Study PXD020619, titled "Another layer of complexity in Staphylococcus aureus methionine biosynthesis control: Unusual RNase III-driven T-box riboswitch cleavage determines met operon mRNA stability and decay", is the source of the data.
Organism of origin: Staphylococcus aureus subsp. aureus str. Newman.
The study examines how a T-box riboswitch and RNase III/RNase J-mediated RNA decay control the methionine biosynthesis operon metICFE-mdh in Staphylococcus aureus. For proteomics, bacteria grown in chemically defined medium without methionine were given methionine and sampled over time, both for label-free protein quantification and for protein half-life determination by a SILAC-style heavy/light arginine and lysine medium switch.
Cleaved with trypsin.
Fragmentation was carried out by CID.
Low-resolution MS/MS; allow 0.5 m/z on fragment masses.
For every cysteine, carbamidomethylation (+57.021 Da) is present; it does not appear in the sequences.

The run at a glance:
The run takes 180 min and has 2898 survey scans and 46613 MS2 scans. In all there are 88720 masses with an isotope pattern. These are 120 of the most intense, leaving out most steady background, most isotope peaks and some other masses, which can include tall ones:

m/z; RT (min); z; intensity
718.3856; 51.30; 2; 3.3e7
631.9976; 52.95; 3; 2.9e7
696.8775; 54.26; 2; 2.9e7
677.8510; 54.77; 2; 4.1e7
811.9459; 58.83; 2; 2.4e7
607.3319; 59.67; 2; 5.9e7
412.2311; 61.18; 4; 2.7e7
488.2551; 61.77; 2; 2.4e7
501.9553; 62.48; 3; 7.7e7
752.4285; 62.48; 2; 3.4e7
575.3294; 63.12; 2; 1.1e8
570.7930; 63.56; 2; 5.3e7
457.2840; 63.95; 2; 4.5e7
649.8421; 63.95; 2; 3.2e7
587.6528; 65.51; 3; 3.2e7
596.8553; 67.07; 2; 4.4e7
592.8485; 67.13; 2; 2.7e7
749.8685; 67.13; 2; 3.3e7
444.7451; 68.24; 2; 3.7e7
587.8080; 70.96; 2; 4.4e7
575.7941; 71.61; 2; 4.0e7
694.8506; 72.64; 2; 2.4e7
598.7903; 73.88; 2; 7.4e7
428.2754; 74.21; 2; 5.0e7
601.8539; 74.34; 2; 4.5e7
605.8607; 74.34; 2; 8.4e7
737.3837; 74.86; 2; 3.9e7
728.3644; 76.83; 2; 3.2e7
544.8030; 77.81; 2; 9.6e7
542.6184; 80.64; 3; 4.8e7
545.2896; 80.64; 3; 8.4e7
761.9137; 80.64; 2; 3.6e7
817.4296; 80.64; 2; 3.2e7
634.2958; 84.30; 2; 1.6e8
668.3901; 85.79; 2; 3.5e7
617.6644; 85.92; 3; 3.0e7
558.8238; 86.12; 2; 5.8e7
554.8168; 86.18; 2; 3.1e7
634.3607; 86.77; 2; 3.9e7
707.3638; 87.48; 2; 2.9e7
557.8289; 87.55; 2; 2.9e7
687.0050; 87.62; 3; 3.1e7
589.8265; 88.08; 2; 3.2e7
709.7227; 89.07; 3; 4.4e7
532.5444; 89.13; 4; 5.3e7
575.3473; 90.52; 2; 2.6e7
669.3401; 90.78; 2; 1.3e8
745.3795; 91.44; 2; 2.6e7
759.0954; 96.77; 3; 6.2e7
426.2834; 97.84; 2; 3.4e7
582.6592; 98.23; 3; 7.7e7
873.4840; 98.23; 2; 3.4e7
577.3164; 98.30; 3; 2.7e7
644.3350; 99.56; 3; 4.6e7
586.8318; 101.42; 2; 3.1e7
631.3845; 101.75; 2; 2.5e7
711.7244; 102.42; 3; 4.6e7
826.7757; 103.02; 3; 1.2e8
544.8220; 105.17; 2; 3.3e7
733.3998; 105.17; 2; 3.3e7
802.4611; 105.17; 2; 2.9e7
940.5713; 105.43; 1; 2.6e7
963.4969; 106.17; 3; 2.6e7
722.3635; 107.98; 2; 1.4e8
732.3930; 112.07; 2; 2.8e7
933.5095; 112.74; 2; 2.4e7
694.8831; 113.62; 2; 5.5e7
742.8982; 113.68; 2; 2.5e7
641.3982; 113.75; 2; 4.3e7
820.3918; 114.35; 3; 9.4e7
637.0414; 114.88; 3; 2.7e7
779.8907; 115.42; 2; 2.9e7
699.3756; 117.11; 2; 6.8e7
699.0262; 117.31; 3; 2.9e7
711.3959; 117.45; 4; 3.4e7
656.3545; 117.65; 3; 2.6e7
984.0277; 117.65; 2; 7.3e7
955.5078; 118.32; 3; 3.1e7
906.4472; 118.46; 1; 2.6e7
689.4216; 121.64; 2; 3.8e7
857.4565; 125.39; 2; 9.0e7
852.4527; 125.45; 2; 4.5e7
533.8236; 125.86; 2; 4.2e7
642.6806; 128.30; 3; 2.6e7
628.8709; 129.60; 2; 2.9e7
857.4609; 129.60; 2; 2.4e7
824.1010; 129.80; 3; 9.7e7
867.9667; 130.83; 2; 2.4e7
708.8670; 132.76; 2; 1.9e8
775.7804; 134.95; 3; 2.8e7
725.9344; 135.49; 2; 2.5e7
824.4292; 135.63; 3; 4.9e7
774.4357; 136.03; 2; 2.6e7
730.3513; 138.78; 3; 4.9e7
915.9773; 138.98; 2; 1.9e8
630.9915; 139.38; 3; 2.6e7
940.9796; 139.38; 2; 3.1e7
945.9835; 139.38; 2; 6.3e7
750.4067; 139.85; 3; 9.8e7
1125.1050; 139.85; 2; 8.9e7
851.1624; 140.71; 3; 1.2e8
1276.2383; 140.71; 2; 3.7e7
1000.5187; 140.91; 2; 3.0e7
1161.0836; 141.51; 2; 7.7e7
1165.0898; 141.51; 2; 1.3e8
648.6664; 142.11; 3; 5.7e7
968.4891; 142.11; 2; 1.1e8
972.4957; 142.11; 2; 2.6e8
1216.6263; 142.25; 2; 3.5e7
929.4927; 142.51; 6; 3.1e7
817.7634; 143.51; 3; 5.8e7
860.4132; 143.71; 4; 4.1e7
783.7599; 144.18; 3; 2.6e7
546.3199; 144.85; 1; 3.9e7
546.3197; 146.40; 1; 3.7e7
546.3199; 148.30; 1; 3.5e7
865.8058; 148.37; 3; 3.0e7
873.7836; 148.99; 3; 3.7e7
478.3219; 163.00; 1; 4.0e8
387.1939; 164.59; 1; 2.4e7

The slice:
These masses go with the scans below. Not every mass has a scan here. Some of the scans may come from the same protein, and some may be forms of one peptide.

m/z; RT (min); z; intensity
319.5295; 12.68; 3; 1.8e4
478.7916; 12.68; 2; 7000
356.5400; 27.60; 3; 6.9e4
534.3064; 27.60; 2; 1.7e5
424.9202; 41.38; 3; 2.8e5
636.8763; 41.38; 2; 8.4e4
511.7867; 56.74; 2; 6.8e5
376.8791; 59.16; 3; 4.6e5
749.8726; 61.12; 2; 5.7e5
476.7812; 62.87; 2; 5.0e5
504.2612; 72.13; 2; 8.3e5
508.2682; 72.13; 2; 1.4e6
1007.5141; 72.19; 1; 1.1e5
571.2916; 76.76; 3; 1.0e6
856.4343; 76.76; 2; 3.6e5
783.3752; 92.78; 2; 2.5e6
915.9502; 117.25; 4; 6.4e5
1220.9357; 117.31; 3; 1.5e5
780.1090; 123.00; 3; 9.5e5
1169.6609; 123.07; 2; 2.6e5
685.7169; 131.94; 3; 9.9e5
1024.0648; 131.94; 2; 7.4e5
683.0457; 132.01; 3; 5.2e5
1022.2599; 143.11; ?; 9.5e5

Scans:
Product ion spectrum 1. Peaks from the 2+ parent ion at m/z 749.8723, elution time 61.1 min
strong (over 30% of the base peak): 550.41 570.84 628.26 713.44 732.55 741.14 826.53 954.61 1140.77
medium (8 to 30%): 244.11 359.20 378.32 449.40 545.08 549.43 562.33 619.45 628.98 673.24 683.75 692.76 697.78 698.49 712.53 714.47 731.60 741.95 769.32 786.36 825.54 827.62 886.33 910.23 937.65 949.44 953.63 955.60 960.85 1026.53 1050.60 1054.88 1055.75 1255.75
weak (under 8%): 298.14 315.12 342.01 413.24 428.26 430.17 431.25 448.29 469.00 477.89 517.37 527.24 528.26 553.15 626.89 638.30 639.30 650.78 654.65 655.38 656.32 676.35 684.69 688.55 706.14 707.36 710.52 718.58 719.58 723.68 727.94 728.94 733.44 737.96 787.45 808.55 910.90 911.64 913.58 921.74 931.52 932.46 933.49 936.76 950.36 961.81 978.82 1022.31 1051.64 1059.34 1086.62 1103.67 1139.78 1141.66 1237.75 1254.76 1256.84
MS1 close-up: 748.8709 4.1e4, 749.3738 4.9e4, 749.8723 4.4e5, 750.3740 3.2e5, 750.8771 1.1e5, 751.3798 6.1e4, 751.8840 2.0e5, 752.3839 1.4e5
Fragment ions: 378.32 (y3); 449.40 (y4); 550.41 (y5); 713.44 (y6); 826.53 (y7); 954.61 (y8); 477.89 (y8(2+)); 1140.77 (y9); 570.84 (y9(2+)); 1255.75 (y10); 628.26 (y10(2+)); 244.11 (b2); 359.20 (b3); 673.24 (b5); 786.36 (b6); 949.44 (b7); 1050.60 (b8); 808.55 (y7-18); 937.65 (y8-17); 1237.75 (y10-18); 527.24 (b4-18); 528.26 (b4-17); 655.38 (b5-18); 656.32 (b5-17); 769.32 (b6-17); 931.52 (b7-18); 932.46 (b7-17); 741.14 (precursor-18(2+)); 714.47 (y6 13C); 787.45 (b6 13C); 827.62 (y7 13C); 933.49 (b7-17 13C); 950.36 (b7 13C); 955.60 (y8 13C); 1051.64 (b8 13C); 1141.66 (y9 13C); 1256.84 (y10 13C)
Proposed peptide: NEDWQLYTAGK(+8)R(+10) (0.99)
Protein: Probable malate:quinone oxidoreductase 2 (mqo2, P65424)

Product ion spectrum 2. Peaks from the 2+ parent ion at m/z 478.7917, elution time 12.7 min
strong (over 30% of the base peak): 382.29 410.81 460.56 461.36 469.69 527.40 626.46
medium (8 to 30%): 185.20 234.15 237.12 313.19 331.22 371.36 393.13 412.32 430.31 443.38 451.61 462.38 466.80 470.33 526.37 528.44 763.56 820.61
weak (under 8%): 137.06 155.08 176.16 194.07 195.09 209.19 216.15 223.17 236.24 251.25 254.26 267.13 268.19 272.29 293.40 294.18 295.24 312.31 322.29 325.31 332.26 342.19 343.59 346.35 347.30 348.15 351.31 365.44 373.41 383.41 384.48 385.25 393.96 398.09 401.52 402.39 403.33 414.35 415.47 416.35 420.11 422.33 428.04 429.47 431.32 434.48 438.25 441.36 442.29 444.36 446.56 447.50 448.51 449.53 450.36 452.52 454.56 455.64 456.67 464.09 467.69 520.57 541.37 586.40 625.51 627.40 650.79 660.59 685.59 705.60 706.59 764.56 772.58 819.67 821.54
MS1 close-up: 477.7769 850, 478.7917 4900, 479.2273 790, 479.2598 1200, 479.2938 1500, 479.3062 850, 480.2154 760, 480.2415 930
Fragment ions: 185.20 (y1); 272.29 (y2); 371.36 (y3); 527.40 (y5); 626.46 (y6); 763.56 (y7); 382.29 (y7(2+)); 820.61 (y8); 410.81 (y8(2+)); 331.22 (b3); 430.31 (b4); 586.40 (b6); 685.59 (b7); 772.58 (b8); 254.26 (y2-18); 176.16 (b2-18); 313.19 (b3-18); 412.32 (b4-18); 469.69 (precursor-18(2+)); 431.32 (b4 13C); 528.44 (y5 13C); 627.40 (y6 13C); 764.56 (y7 13C); 821.54 (y8 13C)
Proposed peptide: K(+8)GHVGVVSR(+10) (0.99)
Protein: Succinate--CoA ligase [ADP-forming] subunit alpha (sucD, P66866)

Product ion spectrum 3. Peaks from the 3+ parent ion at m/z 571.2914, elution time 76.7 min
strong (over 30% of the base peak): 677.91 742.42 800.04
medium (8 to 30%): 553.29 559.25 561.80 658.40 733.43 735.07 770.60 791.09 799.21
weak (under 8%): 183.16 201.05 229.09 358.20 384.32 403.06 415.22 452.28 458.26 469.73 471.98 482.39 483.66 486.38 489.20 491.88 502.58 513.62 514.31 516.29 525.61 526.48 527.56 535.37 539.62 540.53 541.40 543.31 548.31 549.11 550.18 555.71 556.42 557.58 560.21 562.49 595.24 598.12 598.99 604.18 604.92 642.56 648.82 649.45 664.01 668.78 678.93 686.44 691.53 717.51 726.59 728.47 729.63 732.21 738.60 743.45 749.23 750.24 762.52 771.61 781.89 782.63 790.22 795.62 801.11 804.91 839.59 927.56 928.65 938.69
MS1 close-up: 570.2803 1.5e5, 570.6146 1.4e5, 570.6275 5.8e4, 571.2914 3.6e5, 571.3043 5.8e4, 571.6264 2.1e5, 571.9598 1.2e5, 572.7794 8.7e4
Fragment ions: 491.88 (y8(2+)); 541.40 (y9(2+)); 598.99 (y10(2+)); 649.45 (y11(2+)); 677.91 (y12(2+)); 742.42 (y13(2+)); 800.04 (y14(2+)); 229.09 (b2); 733.43 (y13-18(2+)); 791.09 (y14-18(2+)); 770.60 (b14-18(2+)); 201.05 (a2)
Proposed peptide: IDEGTDVNFGELTR(+10)K(+8) (0.99)
Protein: Probable malate:quinone oxidoreductase 2 (mqo2, P65424)

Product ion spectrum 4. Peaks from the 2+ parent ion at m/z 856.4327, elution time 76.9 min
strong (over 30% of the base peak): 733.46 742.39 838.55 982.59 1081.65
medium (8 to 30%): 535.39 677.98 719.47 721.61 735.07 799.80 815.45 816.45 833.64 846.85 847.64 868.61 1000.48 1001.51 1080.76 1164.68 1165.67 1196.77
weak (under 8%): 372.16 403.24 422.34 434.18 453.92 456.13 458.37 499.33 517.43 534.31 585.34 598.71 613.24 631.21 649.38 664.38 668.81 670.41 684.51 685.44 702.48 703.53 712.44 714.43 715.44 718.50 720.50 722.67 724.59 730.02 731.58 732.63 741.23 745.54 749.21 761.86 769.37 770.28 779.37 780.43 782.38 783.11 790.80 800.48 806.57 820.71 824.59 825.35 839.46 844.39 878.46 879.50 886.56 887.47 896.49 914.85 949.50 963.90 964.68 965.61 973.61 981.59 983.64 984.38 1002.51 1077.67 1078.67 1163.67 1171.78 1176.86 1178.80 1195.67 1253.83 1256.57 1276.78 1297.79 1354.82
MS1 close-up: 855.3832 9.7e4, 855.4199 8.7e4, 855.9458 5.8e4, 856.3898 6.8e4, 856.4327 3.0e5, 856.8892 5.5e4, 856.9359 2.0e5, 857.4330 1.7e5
Fragment ions: 422.34 (y3); 535.39 (y4); 664.38 (y5); 721.61 (y6); 868.61 (y7); 982.59 (y8); 1081.65 (y9); 1196.77 (y10); 1297.79 (y11); 1354.82 (y12); 677.98 (y12(2+)); 742.39 (y13(2+)); 844.39 (b8); 517.43 (y4-18); 703.53 (y6-18); 965.61 (y8-17); 733.46 (y13-18(2+)); 613.24 (b6-18); 712.44 (b7-18); 847.64 (precursor-18(2+)); 722.67 (y6 13C); 983.64 (y8 13C)
Proposed peptide: IDEGTDVNFGELTR(+10)K(+8) (0.99)
Protein: Probable malate:quinone oxidoreductase 2 (mqo2, P65424)

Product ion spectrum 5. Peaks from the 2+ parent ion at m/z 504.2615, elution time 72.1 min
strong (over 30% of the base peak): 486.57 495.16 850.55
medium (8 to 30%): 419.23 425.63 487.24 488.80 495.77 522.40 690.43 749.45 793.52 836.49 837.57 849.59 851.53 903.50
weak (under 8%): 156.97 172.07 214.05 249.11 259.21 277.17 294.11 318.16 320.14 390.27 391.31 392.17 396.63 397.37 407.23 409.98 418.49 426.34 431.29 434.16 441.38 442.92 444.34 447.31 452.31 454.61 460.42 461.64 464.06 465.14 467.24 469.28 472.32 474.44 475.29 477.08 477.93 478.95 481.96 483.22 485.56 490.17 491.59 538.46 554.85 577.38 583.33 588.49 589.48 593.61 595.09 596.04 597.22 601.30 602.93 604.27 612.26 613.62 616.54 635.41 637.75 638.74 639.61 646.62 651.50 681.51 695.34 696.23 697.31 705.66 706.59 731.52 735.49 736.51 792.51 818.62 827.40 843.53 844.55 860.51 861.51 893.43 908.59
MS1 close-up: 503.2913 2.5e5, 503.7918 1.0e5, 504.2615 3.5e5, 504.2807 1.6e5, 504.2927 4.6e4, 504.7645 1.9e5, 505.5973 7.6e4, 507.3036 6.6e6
Fragment ions: 294.11 (y2); 407.23 (y3); 522.40 (y4); 635.41 (y5); 749.45 (y6); 836.49 (y7); 419.23 (y7(2+)); 893.43 (y8); 172.07 (b2); 259.21 (b3); 486.57 (b5); 601.30 (b6); 469.28 (b5-17); 583.33 (b6-18); 697.31 (b7-17); 843.53 (b8-18); 495.16 (precursor-18(2+))
Proposed peptide: NGSNLDLFK (0.99)
Protein: Probable malate:quinone oxidoreductase 2 (mqo2, P65424)

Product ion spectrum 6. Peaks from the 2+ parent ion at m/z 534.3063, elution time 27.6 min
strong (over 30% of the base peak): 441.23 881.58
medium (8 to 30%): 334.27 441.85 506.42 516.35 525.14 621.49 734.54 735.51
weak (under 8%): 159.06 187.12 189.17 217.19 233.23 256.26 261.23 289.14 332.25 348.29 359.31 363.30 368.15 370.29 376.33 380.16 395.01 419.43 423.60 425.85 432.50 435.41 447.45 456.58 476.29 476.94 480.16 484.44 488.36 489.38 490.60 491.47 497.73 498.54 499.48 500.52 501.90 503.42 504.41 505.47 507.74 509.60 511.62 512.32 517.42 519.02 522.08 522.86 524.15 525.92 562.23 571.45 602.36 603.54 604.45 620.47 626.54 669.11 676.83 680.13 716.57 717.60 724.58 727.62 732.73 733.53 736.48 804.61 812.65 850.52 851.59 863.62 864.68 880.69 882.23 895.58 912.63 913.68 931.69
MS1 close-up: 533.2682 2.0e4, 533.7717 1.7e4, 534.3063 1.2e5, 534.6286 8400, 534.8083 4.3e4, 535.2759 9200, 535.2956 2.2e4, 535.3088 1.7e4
Fragment ions: 370.29 (y3); 506.42 (y4); 621.49 (y5); 734.54 (y6); 881.58 (y7); 441.23 (y7(2+)); 187.12 (b2); 334.27 (b3); 447.45 (b4); 562.23 (b5); 913.68 (b8); 488.36 (y4-18); 716.57 (y6-18); 863.62 (y7-18); 525.14 (precursor-18(2+)); 735.51 (y6 13C); 864.68 (y7-18 13C)
Proposed peptide: SVFIDK(+8)NTK(+8) (0.99)
Protein: Succinate--CoA ligase [ADP-forming] subunit alpha (sucD, P66866)

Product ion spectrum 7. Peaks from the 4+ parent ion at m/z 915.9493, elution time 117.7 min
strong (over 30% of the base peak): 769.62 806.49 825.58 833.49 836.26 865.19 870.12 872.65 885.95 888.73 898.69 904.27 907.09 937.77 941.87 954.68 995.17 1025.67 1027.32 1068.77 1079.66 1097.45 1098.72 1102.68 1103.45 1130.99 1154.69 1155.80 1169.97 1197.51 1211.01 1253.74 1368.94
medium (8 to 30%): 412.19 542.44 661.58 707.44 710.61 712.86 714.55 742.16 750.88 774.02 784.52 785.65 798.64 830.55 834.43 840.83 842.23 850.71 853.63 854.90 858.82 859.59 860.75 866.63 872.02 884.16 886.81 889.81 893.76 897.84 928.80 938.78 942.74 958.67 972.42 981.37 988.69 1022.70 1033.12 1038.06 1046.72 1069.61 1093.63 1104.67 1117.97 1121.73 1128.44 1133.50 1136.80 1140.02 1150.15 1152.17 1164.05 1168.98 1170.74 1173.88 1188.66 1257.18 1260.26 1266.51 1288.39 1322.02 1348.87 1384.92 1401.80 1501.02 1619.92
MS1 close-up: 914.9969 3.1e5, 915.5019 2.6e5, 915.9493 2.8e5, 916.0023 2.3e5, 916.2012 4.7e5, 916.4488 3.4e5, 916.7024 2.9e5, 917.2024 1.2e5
Fragment ions: 769.62 (y6); 897.84 (y7); 954.68 (y8); 1257.18 (y21(2+)); 1154.69 (y30(3+)); 774.02 (b14(2+)); 937.77 (b17(2+)); 995.17 (b18(2+)); 1133.50 (b20(2+)); 1197.51 (b21(2+)); 1253.74 (b22(2+)); 836.26 (b22(3+)); 1169.97 (b31(3+)); 928.80 (b17-18(2+)); 1288.39 (b23-18(2+)); 1068.77 (y9 or b19(2+))
Proposed peptide: SIEAHPNATVQFNHEVVDFEQLSNGQWEVTVK(+8) (0.99)
Protein: Probable malate:quinone oxidoreductase 2 (mqo2, P65424)

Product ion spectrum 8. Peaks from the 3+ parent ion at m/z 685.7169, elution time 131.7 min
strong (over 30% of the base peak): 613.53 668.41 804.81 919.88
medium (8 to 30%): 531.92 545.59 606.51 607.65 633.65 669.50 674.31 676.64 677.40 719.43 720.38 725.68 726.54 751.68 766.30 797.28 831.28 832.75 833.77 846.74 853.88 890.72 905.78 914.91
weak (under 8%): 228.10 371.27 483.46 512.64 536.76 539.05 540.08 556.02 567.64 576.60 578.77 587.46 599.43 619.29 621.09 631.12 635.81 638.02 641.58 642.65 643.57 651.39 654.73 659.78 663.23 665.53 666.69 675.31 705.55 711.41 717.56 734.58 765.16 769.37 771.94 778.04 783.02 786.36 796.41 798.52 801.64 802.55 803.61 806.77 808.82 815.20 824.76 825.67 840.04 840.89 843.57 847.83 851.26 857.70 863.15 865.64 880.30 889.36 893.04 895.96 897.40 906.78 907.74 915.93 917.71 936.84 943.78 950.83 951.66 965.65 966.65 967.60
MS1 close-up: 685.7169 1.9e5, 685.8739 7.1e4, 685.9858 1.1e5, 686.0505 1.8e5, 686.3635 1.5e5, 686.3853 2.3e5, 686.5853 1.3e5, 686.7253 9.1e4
Fragment ions: no assignments
Proposed peptide: not identified

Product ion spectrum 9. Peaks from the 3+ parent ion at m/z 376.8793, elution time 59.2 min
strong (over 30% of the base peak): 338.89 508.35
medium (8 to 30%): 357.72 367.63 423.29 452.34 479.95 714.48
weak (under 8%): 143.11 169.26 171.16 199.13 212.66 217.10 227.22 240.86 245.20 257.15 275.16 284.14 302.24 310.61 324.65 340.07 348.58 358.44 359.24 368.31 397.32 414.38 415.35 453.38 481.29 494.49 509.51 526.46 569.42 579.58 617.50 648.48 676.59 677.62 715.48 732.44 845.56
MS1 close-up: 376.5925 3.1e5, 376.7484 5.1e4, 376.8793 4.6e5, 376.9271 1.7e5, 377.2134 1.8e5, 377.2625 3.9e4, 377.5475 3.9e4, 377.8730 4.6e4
Fragment ions: 199.13 (y3(2+)); 714.48 (y6); 479.95 (y8(2+)); 508.35 (y9(2+)); 171.16 (b2); 357.72 (y6(2+) or b7-18(2+)); 423.29 (y7(2+) or b8(2+)); 715.48 (y6 13C)
Proposed peptide: IGIMPGYIHK (0.99)
Protein: Succinate--CoA ligase [ADP-forming] subunit alpha (sucD, P66866)

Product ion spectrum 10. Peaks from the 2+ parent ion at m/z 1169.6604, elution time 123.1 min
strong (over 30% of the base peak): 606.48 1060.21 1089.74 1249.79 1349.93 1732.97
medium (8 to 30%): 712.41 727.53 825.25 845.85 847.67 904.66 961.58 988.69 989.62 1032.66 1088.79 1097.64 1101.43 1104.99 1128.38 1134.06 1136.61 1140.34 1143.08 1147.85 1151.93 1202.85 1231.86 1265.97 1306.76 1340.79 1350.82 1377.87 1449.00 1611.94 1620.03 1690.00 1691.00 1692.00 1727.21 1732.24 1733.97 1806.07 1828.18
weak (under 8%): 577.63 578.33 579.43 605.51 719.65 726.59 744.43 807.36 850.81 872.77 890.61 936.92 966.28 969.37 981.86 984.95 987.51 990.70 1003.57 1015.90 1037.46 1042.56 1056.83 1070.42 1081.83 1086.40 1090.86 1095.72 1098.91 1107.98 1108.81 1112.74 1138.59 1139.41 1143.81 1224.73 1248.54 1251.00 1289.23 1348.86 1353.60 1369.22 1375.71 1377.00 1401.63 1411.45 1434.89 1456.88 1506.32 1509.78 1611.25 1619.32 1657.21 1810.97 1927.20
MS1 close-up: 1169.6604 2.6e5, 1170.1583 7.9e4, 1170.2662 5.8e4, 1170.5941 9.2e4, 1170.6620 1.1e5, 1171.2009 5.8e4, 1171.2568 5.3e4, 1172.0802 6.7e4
Fragment ions: 606.48 (y5); 719.65 (y6); 847.67 (y8); 904.66 (y9); 1032.66 (y11); 1089.74 (y12); 1202.85 (y13); 1349.93 (y14); 1449.00 (y15); 1611.94 (y16); 1727.21 (y17); 1828.18 (y18); 1927.20 (y19); 727.53 (b6); 890.61 (b7); 989.62 (b8); 1136.61 (b9); 1249.79 (b10); 1306.76 (b11); 1377.87 (b12); 1434.89 (b13); 1620.03 (b16); 1732.97 (b17); 1231.86 (b10-18); 1108.81 (a9); 961.58 (a8 or y10); 990.70 (b8 13C); 1090.86 (y12 13C); 1350.82 (y14 13C); 1733.97 (b17 13C)
Proposed peptide: FK(+8)QVTDYVFIGAGGGAIPLLQK(+8) (0.99)
Protein: Probable malate:quinone oxidoreductase 2 (mqo2, P65424)

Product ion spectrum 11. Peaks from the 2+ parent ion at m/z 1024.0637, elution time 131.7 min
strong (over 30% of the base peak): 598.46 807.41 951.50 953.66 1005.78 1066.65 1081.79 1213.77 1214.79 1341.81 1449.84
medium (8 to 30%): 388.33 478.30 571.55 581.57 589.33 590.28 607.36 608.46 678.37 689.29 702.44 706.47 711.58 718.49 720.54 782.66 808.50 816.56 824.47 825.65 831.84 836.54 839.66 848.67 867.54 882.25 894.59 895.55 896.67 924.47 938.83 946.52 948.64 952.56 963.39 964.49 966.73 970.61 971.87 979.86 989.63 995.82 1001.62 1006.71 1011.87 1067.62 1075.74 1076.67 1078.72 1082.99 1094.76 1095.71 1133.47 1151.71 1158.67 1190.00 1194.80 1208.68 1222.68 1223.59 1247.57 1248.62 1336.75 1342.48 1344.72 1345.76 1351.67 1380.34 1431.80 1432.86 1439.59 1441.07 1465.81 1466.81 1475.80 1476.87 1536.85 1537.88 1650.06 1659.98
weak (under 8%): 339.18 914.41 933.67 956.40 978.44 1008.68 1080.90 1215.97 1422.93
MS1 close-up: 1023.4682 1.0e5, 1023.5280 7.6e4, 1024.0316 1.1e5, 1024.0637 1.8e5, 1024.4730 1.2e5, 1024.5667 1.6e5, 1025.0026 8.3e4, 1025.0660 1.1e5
Fragment ions: 388.33 (y3); 598.46 (y5); 711.58 (y6); 782.66 (y7); 839.66 (y8); 896.67 (y9); 953.66 (y10); 1081.79 (y12); 1194.80 (y13); 1341.81 (y14); 1441.07 (y15); 607.36 (b5); 706.47 (b6); 1094.76 (b10); 1151.71 (b11); 1208.68 (b12); 1336.75 (b14); 1449.84 (b15); 1659.98 (b17); 1422.93 (y15-18); 589.33 (b5-18); 836.54 (b7-17); 948.64 (b8-18); 1076.67 (b10-18); 1431.80 (b15-18); 678.37 (a6); 1066.65 (a10); 608.46 (b5 13C); 1082.99 (y12 13C); 1095.71 (b10 13C); 1432.86 (b15-18 13C)
Proposed peptide: QVTDYVFIGAGGGAIPLLQK (0.99)
Protein: Probable malate:quinone oxidoreductase 2 (mqo2, P65424)

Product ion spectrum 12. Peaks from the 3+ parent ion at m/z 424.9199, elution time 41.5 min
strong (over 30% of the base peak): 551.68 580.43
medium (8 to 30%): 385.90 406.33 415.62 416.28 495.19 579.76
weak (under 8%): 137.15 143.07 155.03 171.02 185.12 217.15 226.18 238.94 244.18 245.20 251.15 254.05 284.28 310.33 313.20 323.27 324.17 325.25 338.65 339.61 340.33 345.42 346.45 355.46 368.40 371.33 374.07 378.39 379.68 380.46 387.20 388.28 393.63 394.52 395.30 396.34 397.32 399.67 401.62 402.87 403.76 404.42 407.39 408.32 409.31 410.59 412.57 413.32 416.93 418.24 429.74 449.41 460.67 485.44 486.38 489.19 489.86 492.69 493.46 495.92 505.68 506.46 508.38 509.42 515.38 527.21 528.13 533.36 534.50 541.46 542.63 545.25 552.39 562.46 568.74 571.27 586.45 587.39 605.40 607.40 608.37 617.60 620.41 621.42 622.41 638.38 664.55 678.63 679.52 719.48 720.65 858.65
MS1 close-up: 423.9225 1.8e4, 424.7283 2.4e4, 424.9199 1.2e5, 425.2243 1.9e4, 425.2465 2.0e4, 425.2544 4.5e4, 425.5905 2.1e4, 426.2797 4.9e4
Fragment ions: 858.65 (y7); 495.19 (y8(2+)); 580.43 (y10(2+)); 284.28 (b3); 415.62 (b4); 551.68 (y9(2+) or b10-17(2+))
Proposed peptide: IGIMPGYIHK(+8)K(+8) (0.95)
Protein: Succinate--CoA ligase [ADP-forming] subunit alpha (sucD, P66866)

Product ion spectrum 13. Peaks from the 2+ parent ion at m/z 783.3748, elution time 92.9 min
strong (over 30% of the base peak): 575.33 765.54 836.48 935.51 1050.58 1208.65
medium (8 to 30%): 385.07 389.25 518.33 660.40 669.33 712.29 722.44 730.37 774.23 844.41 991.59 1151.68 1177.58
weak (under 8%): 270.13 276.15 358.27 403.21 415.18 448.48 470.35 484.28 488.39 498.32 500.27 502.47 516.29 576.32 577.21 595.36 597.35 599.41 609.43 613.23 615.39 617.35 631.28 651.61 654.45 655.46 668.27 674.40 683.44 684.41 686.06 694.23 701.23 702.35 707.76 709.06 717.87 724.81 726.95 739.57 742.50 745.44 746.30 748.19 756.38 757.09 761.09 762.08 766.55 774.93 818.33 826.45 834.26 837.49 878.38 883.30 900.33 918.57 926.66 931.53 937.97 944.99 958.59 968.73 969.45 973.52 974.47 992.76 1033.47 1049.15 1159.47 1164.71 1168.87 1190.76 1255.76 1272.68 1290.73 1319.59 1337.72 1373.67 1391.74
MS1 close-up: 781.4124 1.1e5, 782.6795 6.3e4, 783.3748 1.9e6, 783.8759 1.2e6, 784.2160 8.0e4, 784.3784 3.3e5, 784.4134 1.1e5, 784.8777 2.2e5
Against scan 4, the neutral mass is about 146.12 Da lighter. The peaks in common include that scan's b8. Shifted by that mass: scan 4's y3 to 276.15 (y2 here), y4 to 389.25 (y3 here), y5 to 518.33 (y4 here), y6 to 575.33 (y5 here), y7 to 722.44 (y6 here).
Fragment ions: 276.15 (y2); 389.25 (y3); 518.33 (y4); 575.33 (y5); 722.44 (y6); 836.48 (y7); 935.51 (y8); 1050.58 (y9); 1151.68 (y10); 1208.65 (y11); 1337.72 (y12); 669.33 (y12(2+)); 726.95 (y13(2+)); 358.27 (b3); 415.18 (b4); 516.29 (b5); 631.28 (b6); 730.37 (b7); 844.41 (b8); 991.59 (b9); 1177.58 (b11); 1290.73 (b12); 1391.74 (b13); 918.57 (y8-17); 1319.59 (y12-18); 660.40 (y12-18(2+)); 498.32 (b5-18); 613.23 (b6-18); 712.29 (b7-18); 826.45 (b8-18); 973.52 (b9-18); 1159.47 (b11-18); 1272.68 (b12-18); 1373.67 (b13-18); 702.35 (a7); 774.23 (precursor-18(2+)); 837.49 (y7 13C); 992.76 (b9 13C)
Proposed peptide: IDEGTDVNFGELTR (0.99)
Protein: Probable malate:quinone oxidoreductase 2 (mqo2, P65424)

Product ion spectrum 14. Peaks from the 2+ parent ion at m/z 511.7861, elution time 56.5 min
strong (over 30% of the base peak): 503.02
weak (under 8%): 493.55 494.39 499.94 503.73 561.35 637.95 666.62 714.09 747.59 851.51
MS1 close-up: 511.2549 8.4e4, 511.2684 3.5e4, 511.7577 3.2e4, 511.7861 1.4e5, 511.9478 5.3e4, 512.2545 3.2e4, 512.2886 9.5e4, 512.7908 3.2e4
Fragment ions: 747.59 (y6); 503.02 (precursor-18(2+))
Proposed peptide: QFWGHLVK(+8) (0.45)
Protein: Probable malate:quinone oxidoreductase 2 (mqo2, P65424), if the peptide is right

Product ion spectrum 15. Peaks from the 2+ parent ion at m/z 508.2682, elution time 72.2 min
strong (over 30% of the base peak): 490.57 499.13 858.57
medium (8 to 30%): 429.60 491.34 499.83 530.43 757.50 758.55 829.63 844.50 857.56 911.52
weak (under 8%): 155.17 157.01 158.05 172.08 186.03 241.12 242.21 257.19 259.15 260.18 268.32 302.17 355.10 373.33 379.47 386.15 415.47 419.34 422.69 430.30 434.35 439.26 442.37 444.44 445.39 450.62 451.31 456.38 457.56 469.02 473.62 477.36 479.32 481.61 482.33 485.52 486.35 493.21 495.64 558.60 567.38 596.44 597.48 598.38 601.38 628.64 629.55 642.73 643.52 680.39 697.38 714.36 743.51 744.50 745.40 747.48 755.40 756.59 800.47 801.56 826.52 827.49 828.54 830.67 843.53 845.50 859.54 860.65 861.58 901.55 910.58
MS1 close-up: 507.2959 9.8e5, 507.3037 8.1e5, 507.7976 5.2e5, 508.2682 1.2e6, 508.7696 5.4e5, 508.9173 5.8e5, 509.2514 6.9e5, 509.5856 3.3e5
Compared with scan 5, the neutral mass is about 8.01 Da heavier. Recurring here: that scan's b2. Shifted by that mass: that scan's y2 to 302.17, y3 to 415.47, y4 to 530.43, y5 to 643.52, y6 to 757.50.
Fragment ions: 302.17 (y2); 415.47 (y3); 530.43 (y4); 643.52 (y5); 757.50 (y6); 379.47 (y6(2+)); 844.50 (y7); 901.55 (y8); 451.31 (y8(2+)); 172.08 (b2); 714.36 (b7); 826.52 (y7-18); 697.38 (b7-17); 843.53 (b8-18); 499.13 (precursor-18(2+)); 758.55 (y6 13C); 845.50 (y7 13C)
Proposed peptide: NGSNLDLFK(+8) (0.99)
Protein: Probable malate:quinone oxidoreductase 2 (mqo2, P65424)

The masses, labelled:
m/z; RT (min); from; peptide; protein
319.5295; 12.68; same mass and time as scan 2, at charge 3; K(+8)GHVGVVSR(+10); sucD
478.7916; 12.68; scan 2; K(+8)GHVGVVSR(+10); sucD
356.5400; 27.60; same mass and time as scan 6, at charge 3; SVFIDK(+8)NTK(+8); sucD
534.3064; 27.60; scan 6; SVFIDK(+8)NTK(+8); sucD
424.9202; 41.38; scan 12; IGIMPGYIHK(+8)K(+8); sucD
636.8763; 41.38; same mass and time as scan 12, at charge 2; IGIMPGYIHK(+8)K(+8); sucD
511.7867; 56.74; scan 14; QFWGHLVK(+8) (only a guess); mqo2, if the peptide is right
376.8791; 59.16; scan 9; IGIMPGYIHK; sucD
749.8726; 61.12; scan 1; NEDWQLYTAGK(+8)R(+10); mqo2
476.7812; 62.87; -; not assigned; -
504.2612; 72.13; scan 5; NGSNLDLFK; mqo2
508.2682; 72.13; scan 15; NGSNLDLFK(+8); mqo2
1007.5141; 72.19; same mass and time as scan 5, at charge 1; NGSNLDLFK; mqo2
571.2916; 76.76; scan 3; IDEGTDVNFGELTR(+10)K(+8); mqo2
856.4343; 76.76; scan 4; IDEGTDVNFGELTR(+10)K(+8); mqo2
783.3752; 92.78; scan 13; IDEGTDVNFGELTR; mqo2
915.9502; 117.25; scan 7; SIEAHPNATVQFNHEVVDFEQLSNGQWEVTVK(+8); mqo2
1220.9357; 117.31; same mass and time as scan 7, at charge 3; SIEAHPNATVQFNHEVVDFEQLSNGQWEVTVK(+8); mqo2
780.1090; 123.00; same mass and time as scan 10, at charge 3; FK(+8)QVTDYVFIGAGGGAIPLLQK(+8); mqo2
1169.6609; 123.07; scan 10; FK(+8)QVTDYVFIGAGGGAIPLLQK(+8); mqo2
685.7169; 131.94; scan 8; not assigned; -
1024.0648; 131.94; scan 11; QVTDYVFIGAGGGAIPLLQK; mqo2
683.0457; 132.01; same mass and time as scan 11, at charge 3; QVTDYVFIGAGGGAIPLLQK; mqo2
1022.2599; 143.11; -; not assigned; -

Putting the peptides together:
- Scans 1, 3, 4, 5, 7, 10, 11, 13 and 15: 7 peptides of Probable malate:quinone oxidoreductase 2 (mqo2, P65424). These scans cover residues 176-190, 194-225, 233-254, 330-338 and 386-397 of its 498 residues. Scan 14 may belong here too.
- Scans 2, 6, 9 and 12: 4 peptides of Succinate--CoA ligase [ADP-forming] subunit alpha (sucD, P66866). These scans cover residues 2-10 and 135-153 of its 302 residues.